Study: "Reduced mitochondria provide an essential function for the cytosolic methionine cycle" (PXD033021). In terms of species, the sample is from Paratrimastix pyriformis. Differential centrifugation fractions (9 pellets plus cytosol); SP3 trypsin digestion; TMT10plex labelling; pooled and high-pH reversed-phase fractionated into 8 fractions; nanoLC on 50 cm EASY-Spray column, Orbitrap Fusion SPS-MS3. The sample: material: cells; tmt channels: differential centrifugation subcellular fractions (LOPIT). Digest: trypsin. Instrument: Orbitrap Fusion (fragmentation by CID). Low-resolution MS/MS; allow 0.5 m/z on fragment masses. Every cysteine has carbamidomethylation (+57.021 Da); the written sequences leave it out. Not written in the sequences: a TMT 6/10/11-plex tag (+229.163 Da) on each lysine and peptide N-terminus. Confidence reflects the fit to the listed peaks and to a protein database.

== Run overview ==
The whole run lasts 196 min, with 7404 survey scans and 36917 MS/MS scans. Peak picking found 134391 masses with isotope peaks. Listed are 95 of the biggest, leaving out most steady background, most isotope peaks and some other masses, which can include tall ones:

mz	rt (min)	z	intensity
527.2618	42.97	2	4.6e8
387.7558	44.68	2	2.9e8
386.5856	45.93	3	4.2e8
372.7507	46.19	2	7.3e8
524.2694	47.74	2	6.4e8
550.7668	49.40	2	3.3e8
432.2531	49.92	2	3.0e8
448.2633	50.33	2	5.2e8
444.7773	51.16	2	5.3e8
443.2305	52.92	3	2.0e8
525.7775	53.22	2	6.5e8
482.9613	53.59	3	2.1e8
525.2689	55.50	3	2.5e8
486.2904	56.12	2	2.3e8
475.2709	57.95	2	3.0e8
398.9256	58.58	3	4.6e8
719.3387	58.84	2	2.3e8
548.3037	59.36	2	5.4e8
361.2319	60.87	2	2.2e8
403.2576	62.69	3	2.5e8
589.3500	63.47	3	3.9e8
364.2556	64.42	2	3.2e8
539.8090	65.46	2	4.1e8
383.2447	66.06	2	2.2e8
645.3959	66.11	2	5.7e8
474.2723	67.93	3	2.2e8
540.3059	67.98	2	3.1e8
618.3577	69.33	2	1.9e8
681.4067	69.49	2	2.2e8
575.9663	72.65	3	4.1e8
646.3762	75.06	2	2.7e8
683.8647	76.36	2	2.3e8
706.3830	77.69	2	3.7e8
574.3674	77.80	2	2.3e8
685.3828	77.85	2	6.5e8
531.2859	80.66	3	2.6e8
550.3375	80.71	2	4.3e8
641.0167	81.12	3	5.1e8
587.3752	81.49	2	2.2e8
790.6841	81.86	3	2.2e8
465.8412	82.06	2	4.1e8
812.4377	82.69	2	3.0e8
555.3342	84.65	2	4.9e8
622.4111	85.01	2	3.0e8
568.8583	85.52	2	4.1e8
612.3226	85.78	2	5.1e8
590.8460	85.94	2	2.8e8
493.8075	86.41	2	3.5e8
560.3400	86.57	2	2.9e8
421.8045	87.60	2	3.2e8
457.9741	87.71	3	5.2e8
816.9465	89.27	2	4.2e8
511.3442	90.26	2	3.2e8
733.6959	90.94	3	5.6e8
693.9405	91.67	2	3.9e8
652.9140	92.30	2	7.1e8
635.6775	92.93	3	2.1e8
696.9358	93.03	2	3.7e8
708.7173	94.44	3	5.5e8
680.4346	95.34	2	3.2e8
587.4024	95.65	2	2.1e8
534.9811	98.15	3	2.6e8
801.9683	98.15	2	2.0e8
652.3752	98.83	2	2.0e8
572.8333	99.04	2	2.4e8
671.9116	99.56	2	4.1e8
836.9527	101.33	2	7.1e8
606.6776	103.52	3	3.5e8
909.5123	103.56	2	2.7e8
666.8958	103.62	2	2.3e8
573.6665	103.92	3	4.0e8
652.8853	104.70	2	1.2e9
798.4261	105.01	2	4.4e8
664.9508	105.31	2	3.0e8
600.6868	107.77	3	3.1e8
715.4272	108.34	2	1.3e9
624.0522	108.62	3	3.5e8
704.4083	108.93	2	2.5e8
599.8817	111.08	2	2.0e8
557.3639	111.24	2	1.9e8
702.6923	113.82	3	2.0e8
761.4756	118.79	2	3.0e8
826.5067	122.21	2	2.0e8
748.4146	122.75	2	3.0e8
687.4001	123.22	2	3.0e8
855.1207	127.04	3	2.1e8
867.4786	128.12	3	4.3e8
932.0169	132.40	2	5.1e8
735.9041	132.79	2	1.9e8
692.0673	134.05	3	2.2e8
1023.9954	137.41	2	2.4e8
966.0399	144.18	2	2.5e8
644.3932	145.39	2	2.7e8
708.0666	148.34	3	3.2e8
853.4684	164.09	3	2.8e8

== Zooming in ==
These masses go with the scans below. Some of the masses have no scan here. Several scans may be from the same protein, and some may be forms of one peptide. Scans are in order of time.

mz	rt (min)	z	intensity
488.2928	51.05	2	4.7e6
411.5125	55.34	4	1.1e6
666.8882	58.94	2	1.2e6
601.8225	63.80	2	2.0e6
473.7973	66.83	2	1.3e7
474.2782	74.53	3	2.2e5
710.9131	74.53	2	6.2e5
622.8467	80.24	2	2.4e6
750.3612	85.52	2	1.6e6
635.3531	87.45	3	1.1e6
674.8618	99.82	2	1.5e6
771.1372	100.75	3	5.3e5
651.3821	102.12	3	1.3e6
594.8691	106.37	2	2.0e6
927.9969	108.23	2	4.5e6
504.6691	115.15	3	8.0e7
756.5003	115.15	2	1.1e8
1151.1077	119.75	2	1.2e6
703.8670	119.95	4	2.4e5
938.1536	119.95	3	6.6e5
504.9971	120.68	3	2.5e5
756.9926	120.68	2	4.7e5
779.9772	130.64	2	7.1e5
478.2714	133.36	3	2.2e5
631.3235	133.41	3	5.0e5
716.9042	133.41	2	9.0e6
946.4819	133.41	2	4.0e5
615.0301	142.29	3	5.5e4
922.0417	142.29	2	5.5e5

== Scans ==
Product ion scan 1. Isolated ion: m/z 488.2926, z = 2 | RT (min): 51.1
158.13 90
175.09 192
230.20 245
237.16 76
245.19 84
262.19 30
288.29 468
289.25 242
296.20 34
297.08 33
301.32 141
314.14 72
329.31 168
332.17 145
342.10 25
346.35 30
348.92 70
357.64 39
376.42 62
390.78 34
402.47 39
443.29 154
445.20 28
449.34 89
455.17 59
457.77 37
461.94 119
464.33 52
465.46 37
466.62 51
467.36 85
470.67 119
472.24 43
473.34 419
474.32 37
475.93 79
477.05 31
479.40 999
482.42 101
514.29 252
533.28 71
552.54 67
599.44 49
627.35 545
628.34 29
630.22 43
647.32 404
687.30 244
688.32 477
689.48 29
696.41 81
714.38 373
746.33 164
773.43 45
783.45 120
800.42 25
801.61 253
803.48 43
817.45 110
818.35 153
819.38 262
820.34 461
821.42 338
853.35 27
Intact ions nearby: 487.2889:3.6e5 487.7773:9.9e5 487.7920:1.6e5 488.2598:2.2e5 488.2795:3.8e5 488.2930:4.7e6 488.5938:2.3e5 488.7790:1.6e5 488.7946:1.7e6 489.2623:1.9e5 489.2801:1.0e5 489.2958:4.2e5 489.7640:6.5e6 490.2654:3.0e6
Assignments: 175.09 y1+, 262.19 y2+, 533.28 y5+, 647.32 y6+, 329.31 b1+, 443.29 b2+, 514.29 b3+, 627.35 b4+, 714.38 b5+, 158.13 y1-NH3+, 245.19 y2-NH3+, 332.17 y3-NH3+, 445.20 y4-NH3+, 630.22 y6-NH3+, 696.41 b5-H2O+, 783.45 b6-H2O+, 301.32 a1+, 773.43 a6+, 479.40 p-H2O++, 628.34 b4+ M+1
Call: VNALSSR
Confidence in the match: near certain, 99%
Protein: VWFA domain-containing protein (PAPYR_6482, A0ABQ8UMG1)

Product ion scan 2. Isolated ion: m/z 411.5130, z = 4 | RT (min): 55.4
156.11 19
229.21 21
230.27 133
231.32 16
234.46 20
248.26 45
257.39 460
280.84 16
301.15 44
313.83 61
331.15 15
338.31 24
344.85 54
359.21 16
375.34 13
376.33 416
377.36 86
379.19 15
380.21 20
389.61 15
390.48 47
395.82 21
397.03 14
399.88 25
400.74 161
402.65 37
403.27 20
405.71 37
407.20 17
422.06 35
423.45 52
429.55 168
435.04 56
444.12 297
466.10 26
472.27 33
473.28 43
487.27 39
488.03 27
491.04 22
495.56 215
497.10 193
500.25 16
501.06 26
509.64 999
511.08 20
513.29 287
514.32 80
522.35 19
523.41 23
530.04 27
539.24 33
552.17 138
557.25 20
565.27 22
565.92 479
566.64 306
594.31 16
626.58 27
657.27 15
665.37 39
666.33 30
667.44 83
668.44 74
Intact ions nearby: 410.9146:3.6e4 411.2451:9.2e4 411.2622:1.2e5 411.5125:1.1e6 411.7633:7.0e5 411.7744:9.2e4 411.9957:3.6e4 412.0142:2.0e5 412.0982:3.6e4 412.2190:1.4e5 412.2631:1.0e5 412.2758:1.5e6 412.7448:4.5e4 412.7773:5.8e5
Assignments: 376.33 y1+, 513.29 y2+, 257.39 y2++, 429.55 y5++, 444.12 b4++, 509.64 b5++, 565.92 b6++, 377.36 y1+ M+1, 514.32 y2+ M+1
Call: KTPTMIHK
Confidence in the match: near certain, 99%
Protein: Nucleolar GTP-binding protein 1 (PAPYR_7675, A0ABQ8UF03)

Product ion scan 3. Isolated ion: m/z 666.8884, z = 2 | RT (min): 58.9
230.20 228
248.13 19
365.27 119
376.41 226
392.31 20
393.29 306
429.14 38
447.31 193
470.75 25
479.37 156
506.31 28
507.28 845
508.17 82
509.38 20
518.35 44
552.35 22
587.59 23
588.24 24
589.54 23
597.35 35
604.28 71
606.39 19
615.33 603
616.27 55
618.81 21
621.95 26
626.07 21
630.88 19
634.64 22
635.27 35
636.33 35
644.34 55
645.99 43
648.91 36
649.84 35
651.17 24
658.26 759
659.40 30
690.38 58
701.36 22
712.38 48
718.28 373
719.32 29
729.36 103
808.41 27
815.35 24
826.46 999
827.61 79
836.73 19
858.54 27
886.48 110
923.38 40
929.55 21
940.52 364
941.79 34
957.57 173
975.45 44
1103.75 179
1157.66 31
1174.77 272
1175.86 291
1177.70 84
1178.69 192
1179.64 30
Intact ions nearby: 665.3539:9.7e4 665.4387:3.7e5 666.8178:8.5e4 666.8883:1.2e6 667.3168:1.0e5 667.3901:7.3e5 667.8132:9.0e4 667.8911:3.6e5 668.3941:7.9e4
Assignments: 376.41 y1+, 447.31 y2+, 518.35 y3+, 615.33 y4+, 729.36 y5+, 826.46 y6+, 940.52 y7+, 470.75 y7++, 393.29 b1+, 507.28 b2+, 604.28 b3+, 718.28 b4+, 815.35 b5+, 886.48 b6+, 957.57 b7+, 597.35 y4-H2O+, 712.38 y5-NH3+, 701.36 b4-NH3+, 365.27 a1+, 479.37 a2+, 690.38 a4+, 858.54 a6+, 929.55 a7+, 658.26 p-H2O++, 508.17 b2+ M+1, 616.27 y4+ M+1, 719.32 b4+ M+1, 827.61 y6+ M+1
Call: YNPNPAAK
Confidence in the match: near certain, 99%
Protein: Glycoside hydrolase (PAPYR_1155, A0ABQ8US91)

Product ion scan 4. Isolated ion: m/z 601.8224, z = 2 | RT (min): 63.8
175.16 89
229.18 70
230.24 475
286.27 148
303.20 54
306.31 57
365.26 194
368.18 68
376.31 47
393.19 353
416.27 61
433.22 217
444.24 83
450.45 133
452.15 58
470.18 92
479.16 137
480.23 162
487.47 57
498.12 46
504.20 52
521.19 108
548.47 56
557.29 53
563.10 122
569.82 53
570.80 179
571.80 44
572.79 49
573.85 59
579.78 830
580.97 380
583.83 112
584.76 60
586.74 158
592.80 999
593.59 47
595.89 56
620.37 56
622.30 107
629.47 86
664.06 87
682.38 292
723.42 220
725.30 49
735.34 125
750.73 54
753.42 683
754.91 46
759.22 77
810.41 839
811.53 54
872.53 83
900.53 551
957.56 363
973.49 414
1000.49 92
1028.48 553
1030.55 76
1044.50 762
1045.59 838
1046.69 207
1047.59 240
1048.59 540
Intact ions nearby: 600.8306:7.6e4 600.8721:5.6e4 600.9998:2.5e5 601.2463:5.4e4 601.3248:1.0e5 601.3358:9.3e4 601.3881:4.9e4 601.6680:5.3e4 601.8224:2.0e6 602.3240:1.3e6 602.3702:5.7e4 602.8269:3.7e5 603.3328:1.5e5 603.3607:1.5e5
Assignments: 175.16 y1+, 303.20 y3+, 450.45 y4+, 521.19 y5+, 622.30 y6+, 723.42 y7+, 810.41 y8+, 393.19 b1+, 480.23 b2+, 682.38 b4+, 753.42 b5+, 900.53 b6+, 957.56 b7+, 1028.48 b8+, 229.18 y2-NH3+, 433.22 y4-NH3+, 504.20 y5-NH3+, 735.34 b5-H2O+, 365.26 a1+, 452.15 a2+, 1000.49 a8+, 592.80 p-H2O++, 811.53 y8+ M+1
Call: YSTTAFGAR
Confidence in the match: near certain, 99%
Protein: Uncharacterized protein (PAPYR_1509, A0ABQ8UYK7)

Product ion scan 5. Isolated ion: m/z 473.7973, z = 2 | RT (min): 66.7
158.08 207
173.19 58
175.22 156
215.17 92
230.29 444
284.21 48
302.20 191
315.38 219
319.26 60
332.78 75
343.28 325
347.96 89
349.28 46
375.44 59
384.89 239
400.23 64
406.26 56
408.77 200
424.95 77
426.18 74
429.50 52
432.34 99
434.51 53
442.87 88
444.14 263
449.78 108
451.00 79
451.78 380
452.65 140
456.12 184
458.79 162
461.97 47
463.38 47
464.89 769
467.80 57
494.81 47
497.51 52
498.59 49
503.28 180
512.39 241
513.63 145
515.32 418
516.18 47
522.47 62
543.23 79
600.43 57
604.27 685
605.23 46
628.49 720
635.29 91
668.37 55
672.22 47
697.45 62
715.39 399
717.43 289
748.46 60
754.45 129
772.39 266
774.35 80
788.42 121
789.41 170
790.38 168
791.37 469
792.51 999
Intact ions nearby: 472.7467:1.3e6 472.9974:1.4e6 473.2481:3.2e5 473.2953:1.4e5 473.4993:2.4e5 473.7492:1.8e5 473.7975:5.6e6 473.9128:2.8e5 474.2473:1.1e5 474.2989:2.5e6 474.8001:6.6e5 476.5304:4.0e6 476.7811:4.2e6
Assignments: 175.22 y1+, 319.26 y3+, 432.34 y4+, 503.28 y5+, 604.27 y6+, 343.28 b1+, 444.14 b2+, 515.32 b3+, 628.49 b4+, 715.39 b5+, 772.39 b6+, 158.08 y1-NH3+, 215.17 y2-NH3+, 302.20 y3-NH3+, 497.51 b3-H2O+, 697.45 b5-H2O+, 754.45 b6-H2O+, 315.38 a1+, 600.43 a4+, 464.89 p-H2O++, 516.18 b3+ M+1, 605.23 y6+ M+1
Call: LTALSGR
Confidence in the match: near certain, 99%
Protein: Nucleolar GTP-binding protein 1 (PAPYR_7675, A0ABQ8UF03)

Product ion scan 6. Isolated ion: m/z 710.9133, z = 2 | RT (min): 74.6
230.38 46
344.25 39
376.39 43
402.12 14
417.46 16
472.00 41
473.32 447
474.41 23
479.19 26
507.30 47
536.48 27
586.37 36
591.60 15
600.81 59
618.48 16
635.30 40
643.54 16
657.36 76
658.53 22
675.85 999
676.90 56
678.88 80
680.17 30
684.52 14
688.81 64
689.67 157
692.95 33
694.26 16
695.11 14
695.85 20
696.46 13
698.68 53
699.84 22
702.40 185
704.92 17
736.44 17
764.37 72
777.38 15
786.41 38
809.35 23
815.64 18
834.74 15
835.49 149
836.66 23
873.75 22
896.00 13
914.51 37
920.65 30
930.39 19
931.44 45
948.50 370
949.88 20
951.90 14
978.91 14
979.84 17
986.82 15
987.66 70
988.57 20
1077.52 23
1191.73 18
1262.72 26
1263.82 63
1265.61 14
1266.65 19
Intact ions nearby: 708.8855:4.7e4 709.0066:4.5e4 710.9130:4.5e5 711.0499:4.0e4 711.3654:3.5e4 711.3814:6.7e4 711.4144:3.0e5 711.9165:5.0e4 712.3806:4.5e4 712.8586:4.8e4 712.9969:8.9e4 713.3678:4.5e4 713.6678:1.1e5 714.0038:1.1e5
Assignments: 376.39 y1+, 473.32 y2+, 586.37 y3+, 657.36 y4+, 786.41 y5+, 914.51 y6+, 1077.52 y7+, 344.25 b1+, 507.30 b2+, 635.30 b3+, 764.37 b4+, 835.49 b5+, 948.50 b6+, 931.44 b6-NH3+, 479.19 a2+, 474.41 y2+ M+1, 658.53 y4+ M+1, 836.66 b5+ M+1
Call: NYQEAIPK
Confidence in the match: near certain, 99%
Protein: BAR domain-containing protein (PAPYR_800, A0ABQ8UUI1)

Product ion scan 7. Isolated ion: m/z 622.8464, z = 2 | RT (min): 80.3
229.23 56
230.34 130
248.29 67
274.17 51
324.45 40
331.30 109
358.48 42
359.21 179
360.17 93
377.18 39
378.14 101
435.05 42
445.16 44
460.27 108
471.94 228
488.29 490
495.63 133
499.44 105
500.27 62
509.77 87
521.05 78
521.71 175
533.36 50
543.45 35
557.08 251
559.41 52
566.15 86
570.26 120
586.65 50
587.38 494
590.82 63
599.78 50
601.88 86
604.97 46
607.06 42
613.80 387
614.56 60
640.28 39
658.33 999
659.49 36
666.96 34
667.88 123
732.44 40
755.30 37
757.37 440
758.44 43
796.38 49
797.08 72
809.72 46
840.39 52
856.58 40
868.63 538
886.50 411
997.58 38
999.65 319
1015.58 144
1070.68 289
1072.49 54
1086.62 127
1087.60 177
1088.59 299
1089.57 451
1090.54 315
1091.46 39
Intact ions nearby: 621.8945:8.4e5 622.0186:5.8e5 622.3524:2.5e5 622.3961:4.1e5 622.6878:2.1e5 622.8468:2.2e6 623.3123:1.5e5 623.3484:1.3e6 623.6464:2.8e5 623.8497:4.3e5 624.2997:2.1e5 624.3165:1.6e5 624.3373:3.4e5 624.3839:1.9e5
Assignments: 377.18 y3+, 658.33 y6+, 757.37 y7+, 886.50 y8+, 359.21 b1+, 488.29 b2+, 755.30 b5+, 868.63 b6+, 999.65 b7+, 1070.68 b8+, 229.23 y2-NH3+, 331.30 a1+, 460.27 a2+, 559.41 a3+, 570.26 y5-NH3+ or b3-NH3+, 587.38 y5+ or b3+, 613.80 p-H2O++, 659.49 y6+ M+1, 758.44 y7+ M+1
Call: EEVAPLMAR
Confidence in the match: near certain, 99%
Protein: VWFA domain-containing protein (PAPYR_6482, A0ABQ8UMG1)

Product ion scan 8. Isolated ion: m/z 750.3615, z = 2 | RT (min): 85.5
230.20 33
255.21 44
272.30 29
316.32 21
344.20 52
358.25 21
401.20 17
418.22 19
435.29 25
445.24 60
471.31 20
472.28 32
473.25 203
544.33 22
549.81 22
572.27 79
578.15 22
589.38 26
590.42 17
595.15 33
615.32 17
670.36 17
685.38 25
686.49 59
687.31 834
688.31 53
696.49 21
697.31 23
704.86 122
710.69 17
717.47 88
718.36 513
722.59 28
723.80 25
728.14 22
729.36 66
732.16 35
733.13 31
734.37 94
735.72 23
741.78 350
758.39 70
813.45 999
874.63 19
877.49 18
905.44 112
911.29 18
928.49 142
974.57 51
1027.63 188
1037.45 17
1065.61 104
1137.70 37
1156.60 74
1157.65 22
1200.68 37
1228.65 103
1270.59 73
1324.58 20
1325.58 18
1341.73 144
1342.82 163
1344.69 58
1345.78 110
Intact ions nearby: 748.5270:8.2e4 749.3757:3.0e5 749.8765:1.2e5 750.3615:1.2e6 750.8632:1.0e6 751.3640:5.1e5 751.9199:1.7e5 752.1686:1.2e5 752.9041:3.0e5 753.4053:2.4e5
Assignments: 272.30 y2+, 435.29 y3+, 595.15 y4+, 813.45 y6+, 928.49 y7+, 1027.63 y8+, 1156.60 y9+, 344.20 b1+, 473.25 b2+, 572.27 b3+, 687.31 b4+, 758.39 b5+, 905.44 b6+, 1065.61 b7+, 1228.65 b8+, 255.21 y2-NH3+, 670.36 b4-NH3+, 316.32 a1+, 445.24 a2+, 544.33 a3+, 1200.68 a8+, 741.78 p-H2O++, 688.31 b4+ M+1, 1157.65 y9+ M+1
Call: NEVDAFCYPR
Confidence in the match: near certain, 99%
Protein: Uncharacterized protein (PAPYR_1509, A0ABQ8UYK7)

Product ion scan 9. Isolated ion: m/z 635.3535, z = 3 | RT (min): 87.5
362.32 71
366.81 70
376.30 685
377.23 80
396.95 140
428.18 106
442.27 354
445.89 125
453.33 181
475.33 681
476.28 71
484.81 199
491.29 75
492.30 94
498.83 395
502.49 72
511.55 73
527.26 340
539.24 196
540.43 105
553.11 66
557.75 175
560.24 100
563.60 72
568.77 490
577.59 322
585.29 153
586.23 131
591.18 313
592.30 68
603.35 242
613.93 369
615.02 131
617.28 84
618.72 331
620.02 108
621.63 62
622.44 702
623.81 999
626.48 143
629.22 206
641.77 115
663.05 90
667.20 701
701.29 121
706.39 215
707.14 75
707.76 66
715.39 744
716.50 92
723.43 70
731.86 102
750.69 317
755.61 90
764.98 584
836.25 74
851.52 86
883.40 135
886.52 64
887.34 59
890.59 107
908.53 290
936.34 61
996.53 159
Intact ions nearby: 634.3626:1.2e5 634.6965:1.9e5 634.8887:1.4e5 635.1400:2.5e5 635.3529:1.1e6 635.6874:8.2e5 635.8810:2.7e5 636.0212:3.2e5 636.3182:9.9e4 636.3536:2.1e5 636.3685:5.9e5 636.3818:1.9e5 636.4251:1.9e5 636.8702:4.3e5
Assignments: 376.30 y1+, 475.33 y2+, 622.44 y3+, 750.69 y4+, 851.52 y5+, 908.53 y6+, 511.55 y7++, 591.18 y8++, 620.02 y9++, 723.43 b5+, 362.32 b5++, 883.40 b6+, 442.27 b6++, 996.53 b7+, 498.83 b7++, 527.26 b8++, 577.59 b9++, 641.77 b10++, 715.39 b11++, 764.98 b12++, 890.59 y6-H2O+, 445.89 y6-H2O++, 502.49 y7-H2O++, 568.77 b9-H2O++, 706.39 b11-H2O++ or b5-NH3+, 377.23 y1+ M+1, 476.28 y2+ M+1
Call: GHELGCIGTQFVK
Confidence in the match: near certain, 99%
Protein: Integral membrane protein (PAPYR_6334, A0ABQ8UFL1)

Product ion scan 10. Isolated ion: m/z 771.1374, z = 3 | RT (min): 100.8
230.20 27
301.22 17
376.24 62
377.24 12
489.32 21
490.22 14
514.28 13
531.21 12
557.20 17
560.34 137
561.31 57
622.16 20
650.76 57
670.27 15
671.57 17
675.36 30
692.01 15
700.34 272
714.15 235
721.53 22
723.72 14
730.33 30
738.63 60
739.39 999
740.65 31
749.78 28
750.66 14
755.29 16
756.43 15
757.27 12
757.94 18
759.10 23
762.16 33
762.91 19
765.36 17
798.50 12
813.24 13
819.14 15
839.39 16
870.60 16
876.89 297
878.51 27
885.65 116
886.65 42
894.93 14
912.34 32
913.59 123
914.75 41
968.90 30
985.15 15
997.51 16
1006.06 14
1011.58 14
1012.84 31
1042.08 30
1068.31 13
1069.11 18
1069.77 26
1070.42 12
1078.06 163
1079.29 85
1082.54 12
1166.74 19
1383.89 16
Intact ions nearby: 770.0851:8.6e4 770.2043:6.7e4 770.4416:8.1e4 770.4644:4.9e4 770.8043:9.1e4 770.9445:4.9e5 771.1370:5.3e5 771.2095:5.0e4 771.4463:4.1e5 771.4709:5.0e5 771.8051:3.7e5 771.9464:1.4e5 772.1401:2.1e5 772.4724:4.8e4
Assignments: 376.24 y1+, 489.32 y2+, 560.34 y3+, 675.36 y4+, 885.65 y6+, 650.76 y8++, 700.34 y9++, 878.51 y12++, 913.59 b6+, 1069.77 b8+, 714.15 b9++, 876.89 b12++, 912.34 b13++, 968.90 b14++, 377.24 y1+ M+1, 561.31 y3+ M+1, 886.65 y6+ M+1, 914.75 b6+ M+1
Call: AQQLQDVGKPLDAIK
Confidence in the match: near certain, 99%
Protein: Uncharacterized protein (PAPYR_1179, A0ABQ8UW89)

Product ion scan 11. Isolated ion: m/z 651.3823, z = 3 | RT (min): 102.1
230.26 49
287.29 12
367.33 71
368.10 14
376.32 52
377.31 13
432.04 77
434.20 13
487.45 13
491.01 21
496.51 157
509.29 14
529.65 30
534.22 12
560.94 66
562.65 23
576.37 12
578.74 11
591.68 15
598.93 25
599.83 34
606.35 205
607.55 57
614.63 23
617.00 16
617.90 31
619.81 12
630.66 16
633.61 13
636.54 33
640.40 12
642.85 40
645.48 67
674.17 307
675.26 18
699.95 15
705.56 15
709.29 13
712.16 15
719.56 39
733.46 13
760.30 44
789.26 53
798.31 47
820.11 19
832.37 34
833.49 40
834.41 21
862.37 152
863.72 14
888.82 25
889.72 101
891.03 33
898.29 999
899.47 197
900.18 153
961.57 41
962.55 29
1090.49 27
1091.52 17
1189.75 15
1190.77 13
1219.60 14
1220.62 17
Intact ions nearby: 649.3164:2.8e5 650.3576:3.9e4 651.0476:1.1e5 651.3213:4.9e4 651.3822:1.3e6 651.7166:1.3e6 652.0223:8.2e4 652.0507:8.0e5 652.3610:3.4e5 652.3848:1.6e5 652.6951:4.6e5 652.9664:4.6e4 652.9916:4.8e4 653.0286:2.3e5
Assignments: 376.32 y1+, 367.33 y2++, 862.37 y3+, 432.04 y3++, 496.51 y4++, 560.94 y5++, 674.17 y7++, 760.30 y9++, 833.49 y10++, 606.35 b4+, 719.56 b5+, 832.37 b6+, 961.57 b7+, 1090.49 b8+, 789.26 b10++, 645.48 p-H2O+++, 377.31 y1+ M+1, 607.55 b4+ M+1, 962.55 b7+ M+1, 1091.52 b8+ M+1
Call: GFGDLLEEEKK
Confidence in the match: near certain, 99%
Protein: BAR domain-containing protein (PAPYR_800, A0ABQ8UUI1)

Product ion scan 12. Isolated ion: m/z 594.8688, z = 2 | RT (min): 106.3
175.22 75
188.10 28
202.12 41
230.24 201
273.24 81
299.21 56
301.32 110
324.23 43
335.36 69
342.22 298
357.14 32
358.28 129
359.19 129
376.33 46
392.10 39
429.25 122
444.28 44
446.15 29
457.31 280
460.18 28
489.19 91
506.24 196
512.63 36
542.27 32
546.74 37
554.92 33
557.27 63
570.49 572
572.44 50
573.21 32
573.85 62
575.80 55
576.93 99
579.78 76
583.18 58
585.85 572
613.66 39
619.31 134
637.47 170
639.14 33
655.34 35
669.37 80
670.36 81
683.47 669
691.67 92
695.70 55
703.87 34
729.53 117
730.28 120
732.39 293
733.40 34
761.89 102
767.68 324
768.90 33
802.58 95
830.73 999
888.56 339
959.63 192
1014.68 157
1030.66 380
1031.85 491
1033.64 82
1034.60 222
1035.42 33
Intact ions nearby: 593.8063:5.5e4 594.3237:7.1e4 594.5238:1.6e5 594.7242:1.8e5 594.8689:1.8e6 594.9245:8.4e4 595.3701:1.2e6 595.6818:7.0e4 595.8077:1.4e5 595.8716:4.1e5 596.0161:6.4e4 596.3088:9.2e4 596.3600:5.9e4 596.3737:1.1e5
Assignments: 175.22 y1+, 359.19 y3+, 506.24 y4+, 619.31 y5+, 732.39 y6+, 888.56 y8+, 301.32 b1+, 358.28 b2+, 457.31 b3+, 570.49 b4+, 683.47 b5+, 830.73 b6+, 1014.68 b8+, 342.22 y3-NH3+, 489.19 y4-NH3+, 273.24 a1+, 429.25 a3+, 802.58 a6+, 585.85 p-H2O++, 733.40 y6+ M+1
Call: AGVLLFPSR
Confidence in the match: near certain, 99%
Protein: Uncharacterized protein (PAPYR_1509, A0ABQ8UYK7)

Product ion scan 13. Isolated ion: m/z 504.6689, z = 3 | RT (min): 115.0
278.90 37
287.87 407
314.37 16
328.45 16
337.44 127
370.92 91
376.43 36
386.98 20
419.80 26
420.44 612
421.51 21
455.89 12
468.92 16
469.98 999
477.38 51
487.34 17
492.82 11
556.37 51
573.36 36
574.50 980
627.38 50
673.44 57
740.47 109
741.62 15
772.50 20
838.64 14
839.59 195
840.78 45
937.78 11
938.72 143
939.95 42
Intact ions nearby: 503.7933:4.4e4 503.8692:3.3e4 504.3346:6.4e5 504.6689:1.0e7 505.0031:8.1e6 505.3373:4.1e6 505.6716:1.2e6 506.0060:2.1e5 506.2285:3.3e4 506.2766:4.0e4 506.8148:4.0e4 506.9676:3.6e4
Assignments: 376.43 y1+, 477.38 y2+, 574.50 y3+, 287.87 y3++, 673.44 y4+, 337.44 y4++, 772.50 y5+, 627.38 b4+, 740.47 b5+, 370.92 b5++, 839.59 b6+, 420.44 b6++, 938.72 b7+, 469.98 b7++, 741.62 b5+ M+1, 840.78 b6+ M+1
Call: LVNAIVVPTK
Confidence in the match: near certain, 99%
Protein: Uncharacterized protein (PAPYR_78, A0ABQ8UZS9)

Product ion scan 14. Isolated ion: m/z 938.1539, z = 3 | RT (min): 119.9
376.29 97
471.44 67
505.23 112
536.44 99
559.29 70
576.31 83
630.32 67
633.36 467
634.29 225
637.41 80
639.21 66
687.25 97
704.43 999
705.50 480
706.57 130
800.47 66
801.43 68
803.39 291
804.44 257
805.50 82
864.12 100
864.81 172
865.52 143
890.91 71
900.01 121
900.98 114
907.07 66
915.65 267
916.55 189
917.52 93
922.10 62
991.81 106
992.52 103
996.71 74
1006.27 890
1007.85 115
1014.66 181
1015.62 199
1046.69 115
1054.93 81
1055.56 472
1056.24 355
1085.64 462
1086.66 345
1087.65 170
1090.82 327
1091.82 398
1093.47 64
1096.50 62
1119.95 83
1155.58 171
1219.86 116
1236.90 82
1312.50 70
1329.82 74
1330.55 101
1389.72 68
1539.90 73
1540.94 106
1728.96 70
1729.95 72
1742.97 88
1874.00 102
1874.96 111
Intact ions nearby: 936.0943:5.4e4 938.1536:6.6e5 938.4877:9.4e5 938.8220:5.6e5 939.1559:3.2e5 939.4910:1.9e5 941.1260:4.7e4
Assignments: 376.29 y1+, 505.23 y2+, 576.31 y3+, 633.36 y4+, 704.43 y5+, 803.39 y6+, 536.44 y8++, 637.41 y10++, 864.81 y14++, 900.01 y15++, 1091.82 y19++, 630.32 b4+, 800.47 b6+, 915.65 b7+, 1014.66 b8+, 1085.64 b9+, 1539.90 b13+, 1090.82 b19++, 890.91 y15-H2O++, 634.29 y4+ M+1, 705.50 y5+ M+1, 916.55 b7+ M+1, 1086.66 b9+ M+1
Call: LSEAGLDVAPEIDSDMHVAGAEK
Confidence in the match: near certain, 99%
Protein: Nucleolar GTP-binding protein 1 (PAPYR_7675, A0ABQ8UF03)

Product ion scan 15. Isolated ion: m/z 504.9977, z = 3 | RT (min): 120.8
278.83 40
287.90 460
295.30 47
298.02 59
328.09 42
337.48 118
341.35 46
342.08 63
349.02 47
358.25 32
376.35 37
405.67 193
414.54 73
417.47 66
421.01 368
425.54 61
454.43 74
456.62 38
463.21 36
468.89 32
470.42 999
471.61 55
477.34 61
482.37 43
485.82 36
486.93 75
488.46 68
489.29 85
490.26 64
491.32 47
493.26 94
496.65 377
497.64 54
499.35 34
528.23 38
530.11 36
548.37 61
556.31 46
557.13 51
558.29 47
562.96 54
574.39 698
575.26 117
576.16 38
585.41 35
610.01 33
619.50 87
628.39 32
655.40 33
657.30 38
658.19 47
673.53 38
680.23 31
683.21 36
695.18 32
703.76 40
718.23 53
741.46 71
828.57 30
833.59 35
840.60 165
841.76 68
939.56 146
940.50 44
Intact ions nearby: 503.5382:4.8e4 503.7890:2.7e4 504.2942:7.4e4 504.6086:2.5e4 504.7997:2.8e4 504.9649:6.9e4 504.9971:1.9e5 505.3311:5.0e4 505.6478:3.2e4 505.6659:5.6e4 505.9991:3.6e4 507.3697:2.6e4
Relative to scan 13, this peptide measures about 0.99 Da heavier. Recurring here: that scan's b7++, y1+, y2+, y3+, y3++, y4+ and y4++.
Assignments: 376.35 y1+, 477.34 y2+, 574.39 y3+, 287.90 y3++, 673.53 y4+, 337.48 y4++, 628.39 b4+, 741.46 b5+, 840.60 b6+, 421.01 b6++, 939.56 b7+, 470.42 b7++, 358.25 y1-H2O+, 655.40 y4-H2O+, 575.26 y3+ M+1, 841.76 b6+ M+1, 940.50 b7+ M+1
Call: LVN(deam)AIVVPTK
Confidence in the match: very likely, 95%
Protein: Uncharacterized protein (PAPYR_78, A0ABQ8UZS9)

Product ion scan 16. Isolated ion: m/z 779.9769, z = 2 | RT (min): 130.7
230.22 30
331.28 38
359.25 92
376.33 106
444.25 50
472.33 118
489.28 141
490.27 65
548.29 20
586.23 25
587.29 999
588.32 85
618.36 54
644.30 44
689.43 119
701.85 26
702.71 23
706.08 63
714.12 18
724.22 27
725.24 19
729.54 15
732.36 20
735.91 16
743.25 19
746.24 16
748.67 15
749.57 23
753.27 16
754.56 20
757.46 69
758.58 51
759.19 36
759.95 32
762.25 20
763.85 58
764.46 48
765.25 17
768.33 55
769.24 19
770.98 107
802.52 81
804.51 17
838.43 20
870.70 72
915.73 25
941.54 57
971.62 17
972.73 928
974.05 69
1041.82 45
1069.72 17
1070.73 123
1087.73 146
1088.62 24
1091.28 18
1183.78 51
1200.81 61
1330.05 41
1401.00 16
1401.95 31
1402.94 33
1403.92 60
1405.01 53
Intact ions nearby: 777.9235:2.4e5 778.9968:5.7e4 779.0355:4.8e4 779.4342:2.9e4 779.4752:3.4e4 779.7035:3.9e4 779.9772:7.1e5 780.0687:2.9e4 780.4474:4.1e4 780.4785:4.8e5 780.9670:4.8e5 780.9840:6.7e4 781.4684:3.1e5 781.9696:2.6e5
Assignments: 376.33 y1+, 489.28 y2+, 618.36 y3+, 689.43 y4+, 802.52 y5+, 915.73 y6+, 972.73 y7+, 1087.73 y8+, 1200.81 y9+, 359.25 b1+, 472.33 b2+, 587.29 b3+, 644.30 b4+, 757.46 b5+, 941.54 b7+, 1069.72 y8-H2O+, 331.28 a1+, 444.25 a2+, 1070.73 b8+ or y8-NH3+, 770.98 p-H2O++, 588.32 b3+ M+1, 1088.62 y8+ M+1
Call: ELN(deam)GLLAEIK
Confidence in the match: near certain, 99%
Protein: VWFA domain-containing protein (PAPYR_6482, A0ABQ8UMG1)

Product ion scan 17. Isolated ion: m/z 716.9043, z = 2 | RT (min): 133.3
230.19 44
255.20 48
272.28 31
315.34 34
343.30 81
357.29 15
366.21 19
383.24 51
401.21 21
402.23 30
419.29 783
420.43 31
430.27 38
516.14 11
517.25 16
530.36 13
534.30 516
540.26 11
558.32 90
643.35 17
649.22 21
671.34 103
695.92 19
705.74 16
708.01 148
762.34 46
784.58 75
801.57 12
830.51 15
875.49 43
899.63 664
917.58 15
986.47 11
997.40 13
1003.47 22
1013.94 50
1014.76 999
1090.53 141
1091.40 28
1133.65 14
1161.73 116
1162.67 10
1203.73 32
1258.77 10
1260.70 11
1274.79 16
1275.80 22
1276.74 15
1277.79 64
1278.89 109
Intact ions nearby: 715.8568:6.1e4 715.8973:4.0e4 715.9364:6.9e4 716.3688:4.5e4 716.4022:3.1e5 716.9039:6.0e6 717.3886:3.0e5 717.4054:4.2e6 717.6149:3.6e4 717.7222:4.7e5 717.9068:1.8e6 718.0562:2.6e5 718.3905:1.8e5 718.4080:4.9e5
Assignments: 272.28 y2+, 419.29 y3+, 534.30 y4+, 649.22 y5+, 762.34 y6+, 875.49 y7+, 1003.47 y8+, 1090.53 y9+, 343.30 b1+, 430.27 b2+, 558.32 b3+, 671.34 b4+, 784.58 b5+, 899.63 b6+, 1014.76 b7+, 1161.73 b8+, 1258.77 b9+, 255.20 y2-NH3+, 401.21 y3-H2O+, 315.34 a1+, 708.01 p-H2O++, 420.43 y3+ M+1, 1091.40 y9+ M+1, 1162.67 b8+ M+1
Call: LSQILDDFPR
Confidence in the match: near certain, 99%
Protein: Nucleolar GTP-binding protein 1 (PAPYR_7675, A0ABQ8UF03)

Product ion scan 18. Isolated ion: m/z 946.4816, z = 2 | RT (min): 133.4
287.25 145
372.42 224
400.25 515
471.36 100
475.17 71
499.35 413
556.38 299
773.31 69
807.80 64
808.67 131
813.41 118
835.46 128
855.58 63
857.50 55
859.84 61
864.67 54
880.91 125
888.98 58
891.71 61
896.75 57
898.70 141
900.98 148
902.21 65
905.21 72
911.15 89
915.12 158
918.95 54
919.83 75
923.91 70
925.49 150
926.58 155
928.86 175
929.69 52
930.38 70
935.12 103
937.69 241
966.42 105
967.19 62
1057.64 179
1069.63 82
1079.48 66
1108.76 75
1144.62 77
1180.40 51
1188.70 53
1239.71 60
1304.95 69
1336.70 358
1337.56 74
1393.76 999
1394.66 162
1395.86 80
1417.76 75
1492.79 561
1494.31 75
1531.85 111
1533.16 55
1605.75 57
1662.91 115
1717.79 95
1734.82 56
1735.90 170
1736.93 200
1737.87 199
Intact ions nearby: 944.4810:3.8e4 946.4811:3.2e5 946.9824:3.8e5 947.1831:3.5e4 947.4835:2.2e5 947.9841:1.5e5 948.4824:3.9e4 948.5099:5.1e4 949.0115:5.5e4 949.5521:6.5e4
Assignments: 835.46 y6+, 966.42 y7+, 1079.48 y8+, 1239.71 y9+, 1336.70 y10+, 1393.76 y11+, 1492.79 y12+, 1605.75 y13+, 287.25 b1+, 400.25 b2+, 499.35 b3+, 556.38 b4+, 813.41 b6+, 926.58 b7+, 1057.64 b8+, 1144.62 b9+, 1417.76 b11+, 1531.85 b12+, 1717.79 b13+, 372.42 a2+, 471.36 a3+, 937.69 p-H2O++, 1337.56 y10+ M+1, 1394.66 y11+ M+1
Call: GIVGPCIMSCLNWR
Confidence in the match: near certain, 99%
Protein: VWFA domain-containing protein (PAPYR_6482, A0ABQ8UMG1)

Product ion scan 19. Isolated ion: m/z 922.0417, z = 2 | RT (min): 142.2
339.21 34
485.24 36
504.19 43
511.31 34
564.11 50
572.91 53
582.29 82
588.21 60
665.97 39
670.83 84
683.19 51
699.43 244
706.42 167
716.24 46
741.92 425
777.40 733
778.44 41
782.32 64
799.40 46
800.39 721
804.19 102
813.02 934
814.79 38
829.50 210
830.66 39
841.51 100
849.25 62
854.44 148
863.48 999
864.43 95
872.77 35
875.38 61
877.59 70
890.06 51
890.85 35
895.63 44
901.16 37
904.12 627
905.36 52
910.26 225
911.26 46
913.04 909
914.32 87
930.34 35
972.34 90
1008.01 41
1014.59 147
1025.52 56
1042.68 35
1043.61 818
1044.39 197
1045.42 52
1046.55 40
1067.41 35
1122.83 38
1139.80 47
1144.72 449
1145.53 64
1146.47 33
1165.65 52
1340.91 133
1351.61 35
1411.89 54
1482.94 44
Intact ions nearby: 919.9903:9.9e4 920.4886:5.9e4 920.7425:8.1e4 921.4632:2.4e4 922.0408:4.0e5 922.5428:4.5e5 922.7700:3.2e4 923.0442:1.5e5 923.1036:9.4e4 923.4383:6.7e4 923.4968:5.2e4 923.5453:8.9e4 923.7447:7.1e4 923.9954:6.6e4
Assignments: 800.39 y9+, 1014.59 y11+, 588.21 b4+, 829.50 b6+, 1043.61 b8+, 1144.72 b9+, 1340.91 b11+, 1411.89 b12+, 1482.94 b13+, 485.24 y6-H2O+, 895.63 y10-H2O+, 699.43 y8+ or b5-NH3+, 913.04 p-H2O++, 830.66 b6+ M+1, 1145.53 b9+ M+1
Call: GTTVQITITPVAAAATV
Confidence in the match: near certain, 99%
Protein: Glycoside hydrolase (PAPYR_1155, A0ABQ8US91)

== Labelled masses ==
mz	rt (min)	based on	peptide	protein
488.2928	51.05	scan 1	VNALSSR	VWFA domain-containing protein (A0ABQ8UMG1)
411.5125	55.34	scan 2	KTPTMIHK	Nucleolar GTP-binding protein 1 (A0ABQ8UF03)
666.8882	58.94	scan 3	YNPNPAAK	Glycoside hydrolase (A0ABQ8US91)
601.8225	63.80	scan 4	YSTTAFGAR	Uncharacterized protein (A0ABQ8UYK7)
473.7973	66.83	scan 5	LTALSGR	Nucleolar GTP-binding protein 1 (A0ABQ8UF03)
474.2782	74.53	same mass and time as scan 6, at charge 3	NYQEAIPK	BAR domain-containing protein (A0ABQ8UUI1)
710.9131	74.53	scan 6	NYQEAIPK	BAR domain-containing protein (A0ABQ8UUI1)
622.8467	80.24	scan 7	EEVAPLMAR	VWFA domain-containing protein (A0ABQ8UMG1)
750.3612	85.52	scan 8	NEVDAFCYPR	Uncharacterized protein (A0ABQ8UYK7)
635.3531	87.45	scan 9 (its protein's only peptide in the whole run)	GHELGCIGTQFVK	Integral membrane protein (A0ABQ8UFL1) (rests on one peptide)
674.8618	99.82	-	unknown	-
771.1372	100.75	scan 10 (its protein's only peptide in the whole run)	AQQLQDVGKPLDAIK	Uncharacterized protein (A0ABQ8UW89) (rests on one peptide)
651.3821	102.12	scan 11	GFGDLLEEEKK	BAR domain-containing protein (A0ABQ8UUI1)
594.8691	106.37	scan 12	AGVLLFPSR	Uncharacterized protein (A0ABQ8UYK7)
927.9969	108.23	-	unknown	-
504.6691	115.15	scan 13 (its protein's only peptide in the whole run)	LVNAIVVPTK	Uncharacterized protein (A0ABQ8UZS9) (rests on one peptide)
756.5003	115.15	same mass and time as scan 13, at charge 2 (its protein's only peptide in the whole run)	LVNAIVVPTK	Uncharacterized protein (A0ABQ8UZS9) (rests on one peptide)
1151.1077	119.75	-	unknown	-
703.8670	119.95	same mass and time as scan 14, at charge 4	LSEAGLDVAPEIDSDMHVAGAEK	Nucleolar GTP-binding protein 1 (A0ABQ8UF03)
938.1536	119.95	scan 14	LSEAGLDVAPEIDSDMHVAGAEK	Nucleolar GTP-binding protein 1 (A0ABQ8UF03)
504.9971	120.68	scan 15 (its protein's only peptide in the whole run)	LVN(deam)AIVVPTK	Uncharacterized protein (A0ABQ8UZS9) (rests on one peptide)
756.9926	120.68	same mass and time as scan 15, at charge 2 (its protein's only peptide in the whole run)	LVN(deam)AIVVPTK	Uncharacterized protein (A0ABQ8UZS9) (rests on one peptide)
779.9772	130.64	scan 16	ELN(deam)GLLAEIK	VWFA domain-containing protein (A0ABQ8UMG1)
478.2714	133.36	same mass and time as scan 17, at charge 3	LSQILDDFPR	Nucleolar GTP-binding protein 1 (A0ABQ8UF03)
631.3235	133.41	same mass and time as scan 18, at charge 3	GIVGPCIMSCLNWR	VWFA domain-containing protein (A0ABQ8UMG1)
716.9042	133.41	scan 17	LSQILDDFPR	Nucleolar GTP-binding protein 1 (A0ABQ8UF03)
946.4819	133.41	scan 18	GIVGPCIMSCLNWR	VWFA domain-containing protein (A0ABQ8UMG1)
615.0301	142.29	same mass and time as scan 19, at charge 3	GTTVQITITPVAAAATV	Glycoside hydrolase (A0ABQ8US91)
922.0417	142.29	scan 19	GTTVQITITPVAAAATV	Glycoside hydrolase (A0ABQ8US91)

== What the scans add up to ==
- Scans 1, 7, 16 and 18: 4 peptides of VWFA domain-containing protein (PAPYR_6482, A0ABQ8UMG1). These scans cover residues 369-378, 390-396, 452-465 and 629-637 of its 656 residues.
- Scans 2, 5, 14 and 17: 4 peptides of Nucleolar GTP-binding protein 1 (PAPYR_7675, A0ABQ8UF03). These scans cover residues 29-36, 62-71 and 518-547 of its 735 residues.
- Scans 3 and 19: 2 peptides of Glycoside hydrolase (PAPYR_1155, A0ABQ8US91). These scans cover residues 439-446 and 493-509 of its 509 residues.
- Scans 4, 8 and 12: 3 peptides of Uncharacterized protein (PAPYR_1509, A0ABQ8UYK7). These scans cover residues 239-247, 413-421 and 433-442 of its 646 residues.
- Scans 6 and 11: 2 peptides of BAR domain-containing protein (PAPYR_800, A0ABQ8UUI1). These scans cover residues 72-82 and 124-131 of its 288 residues.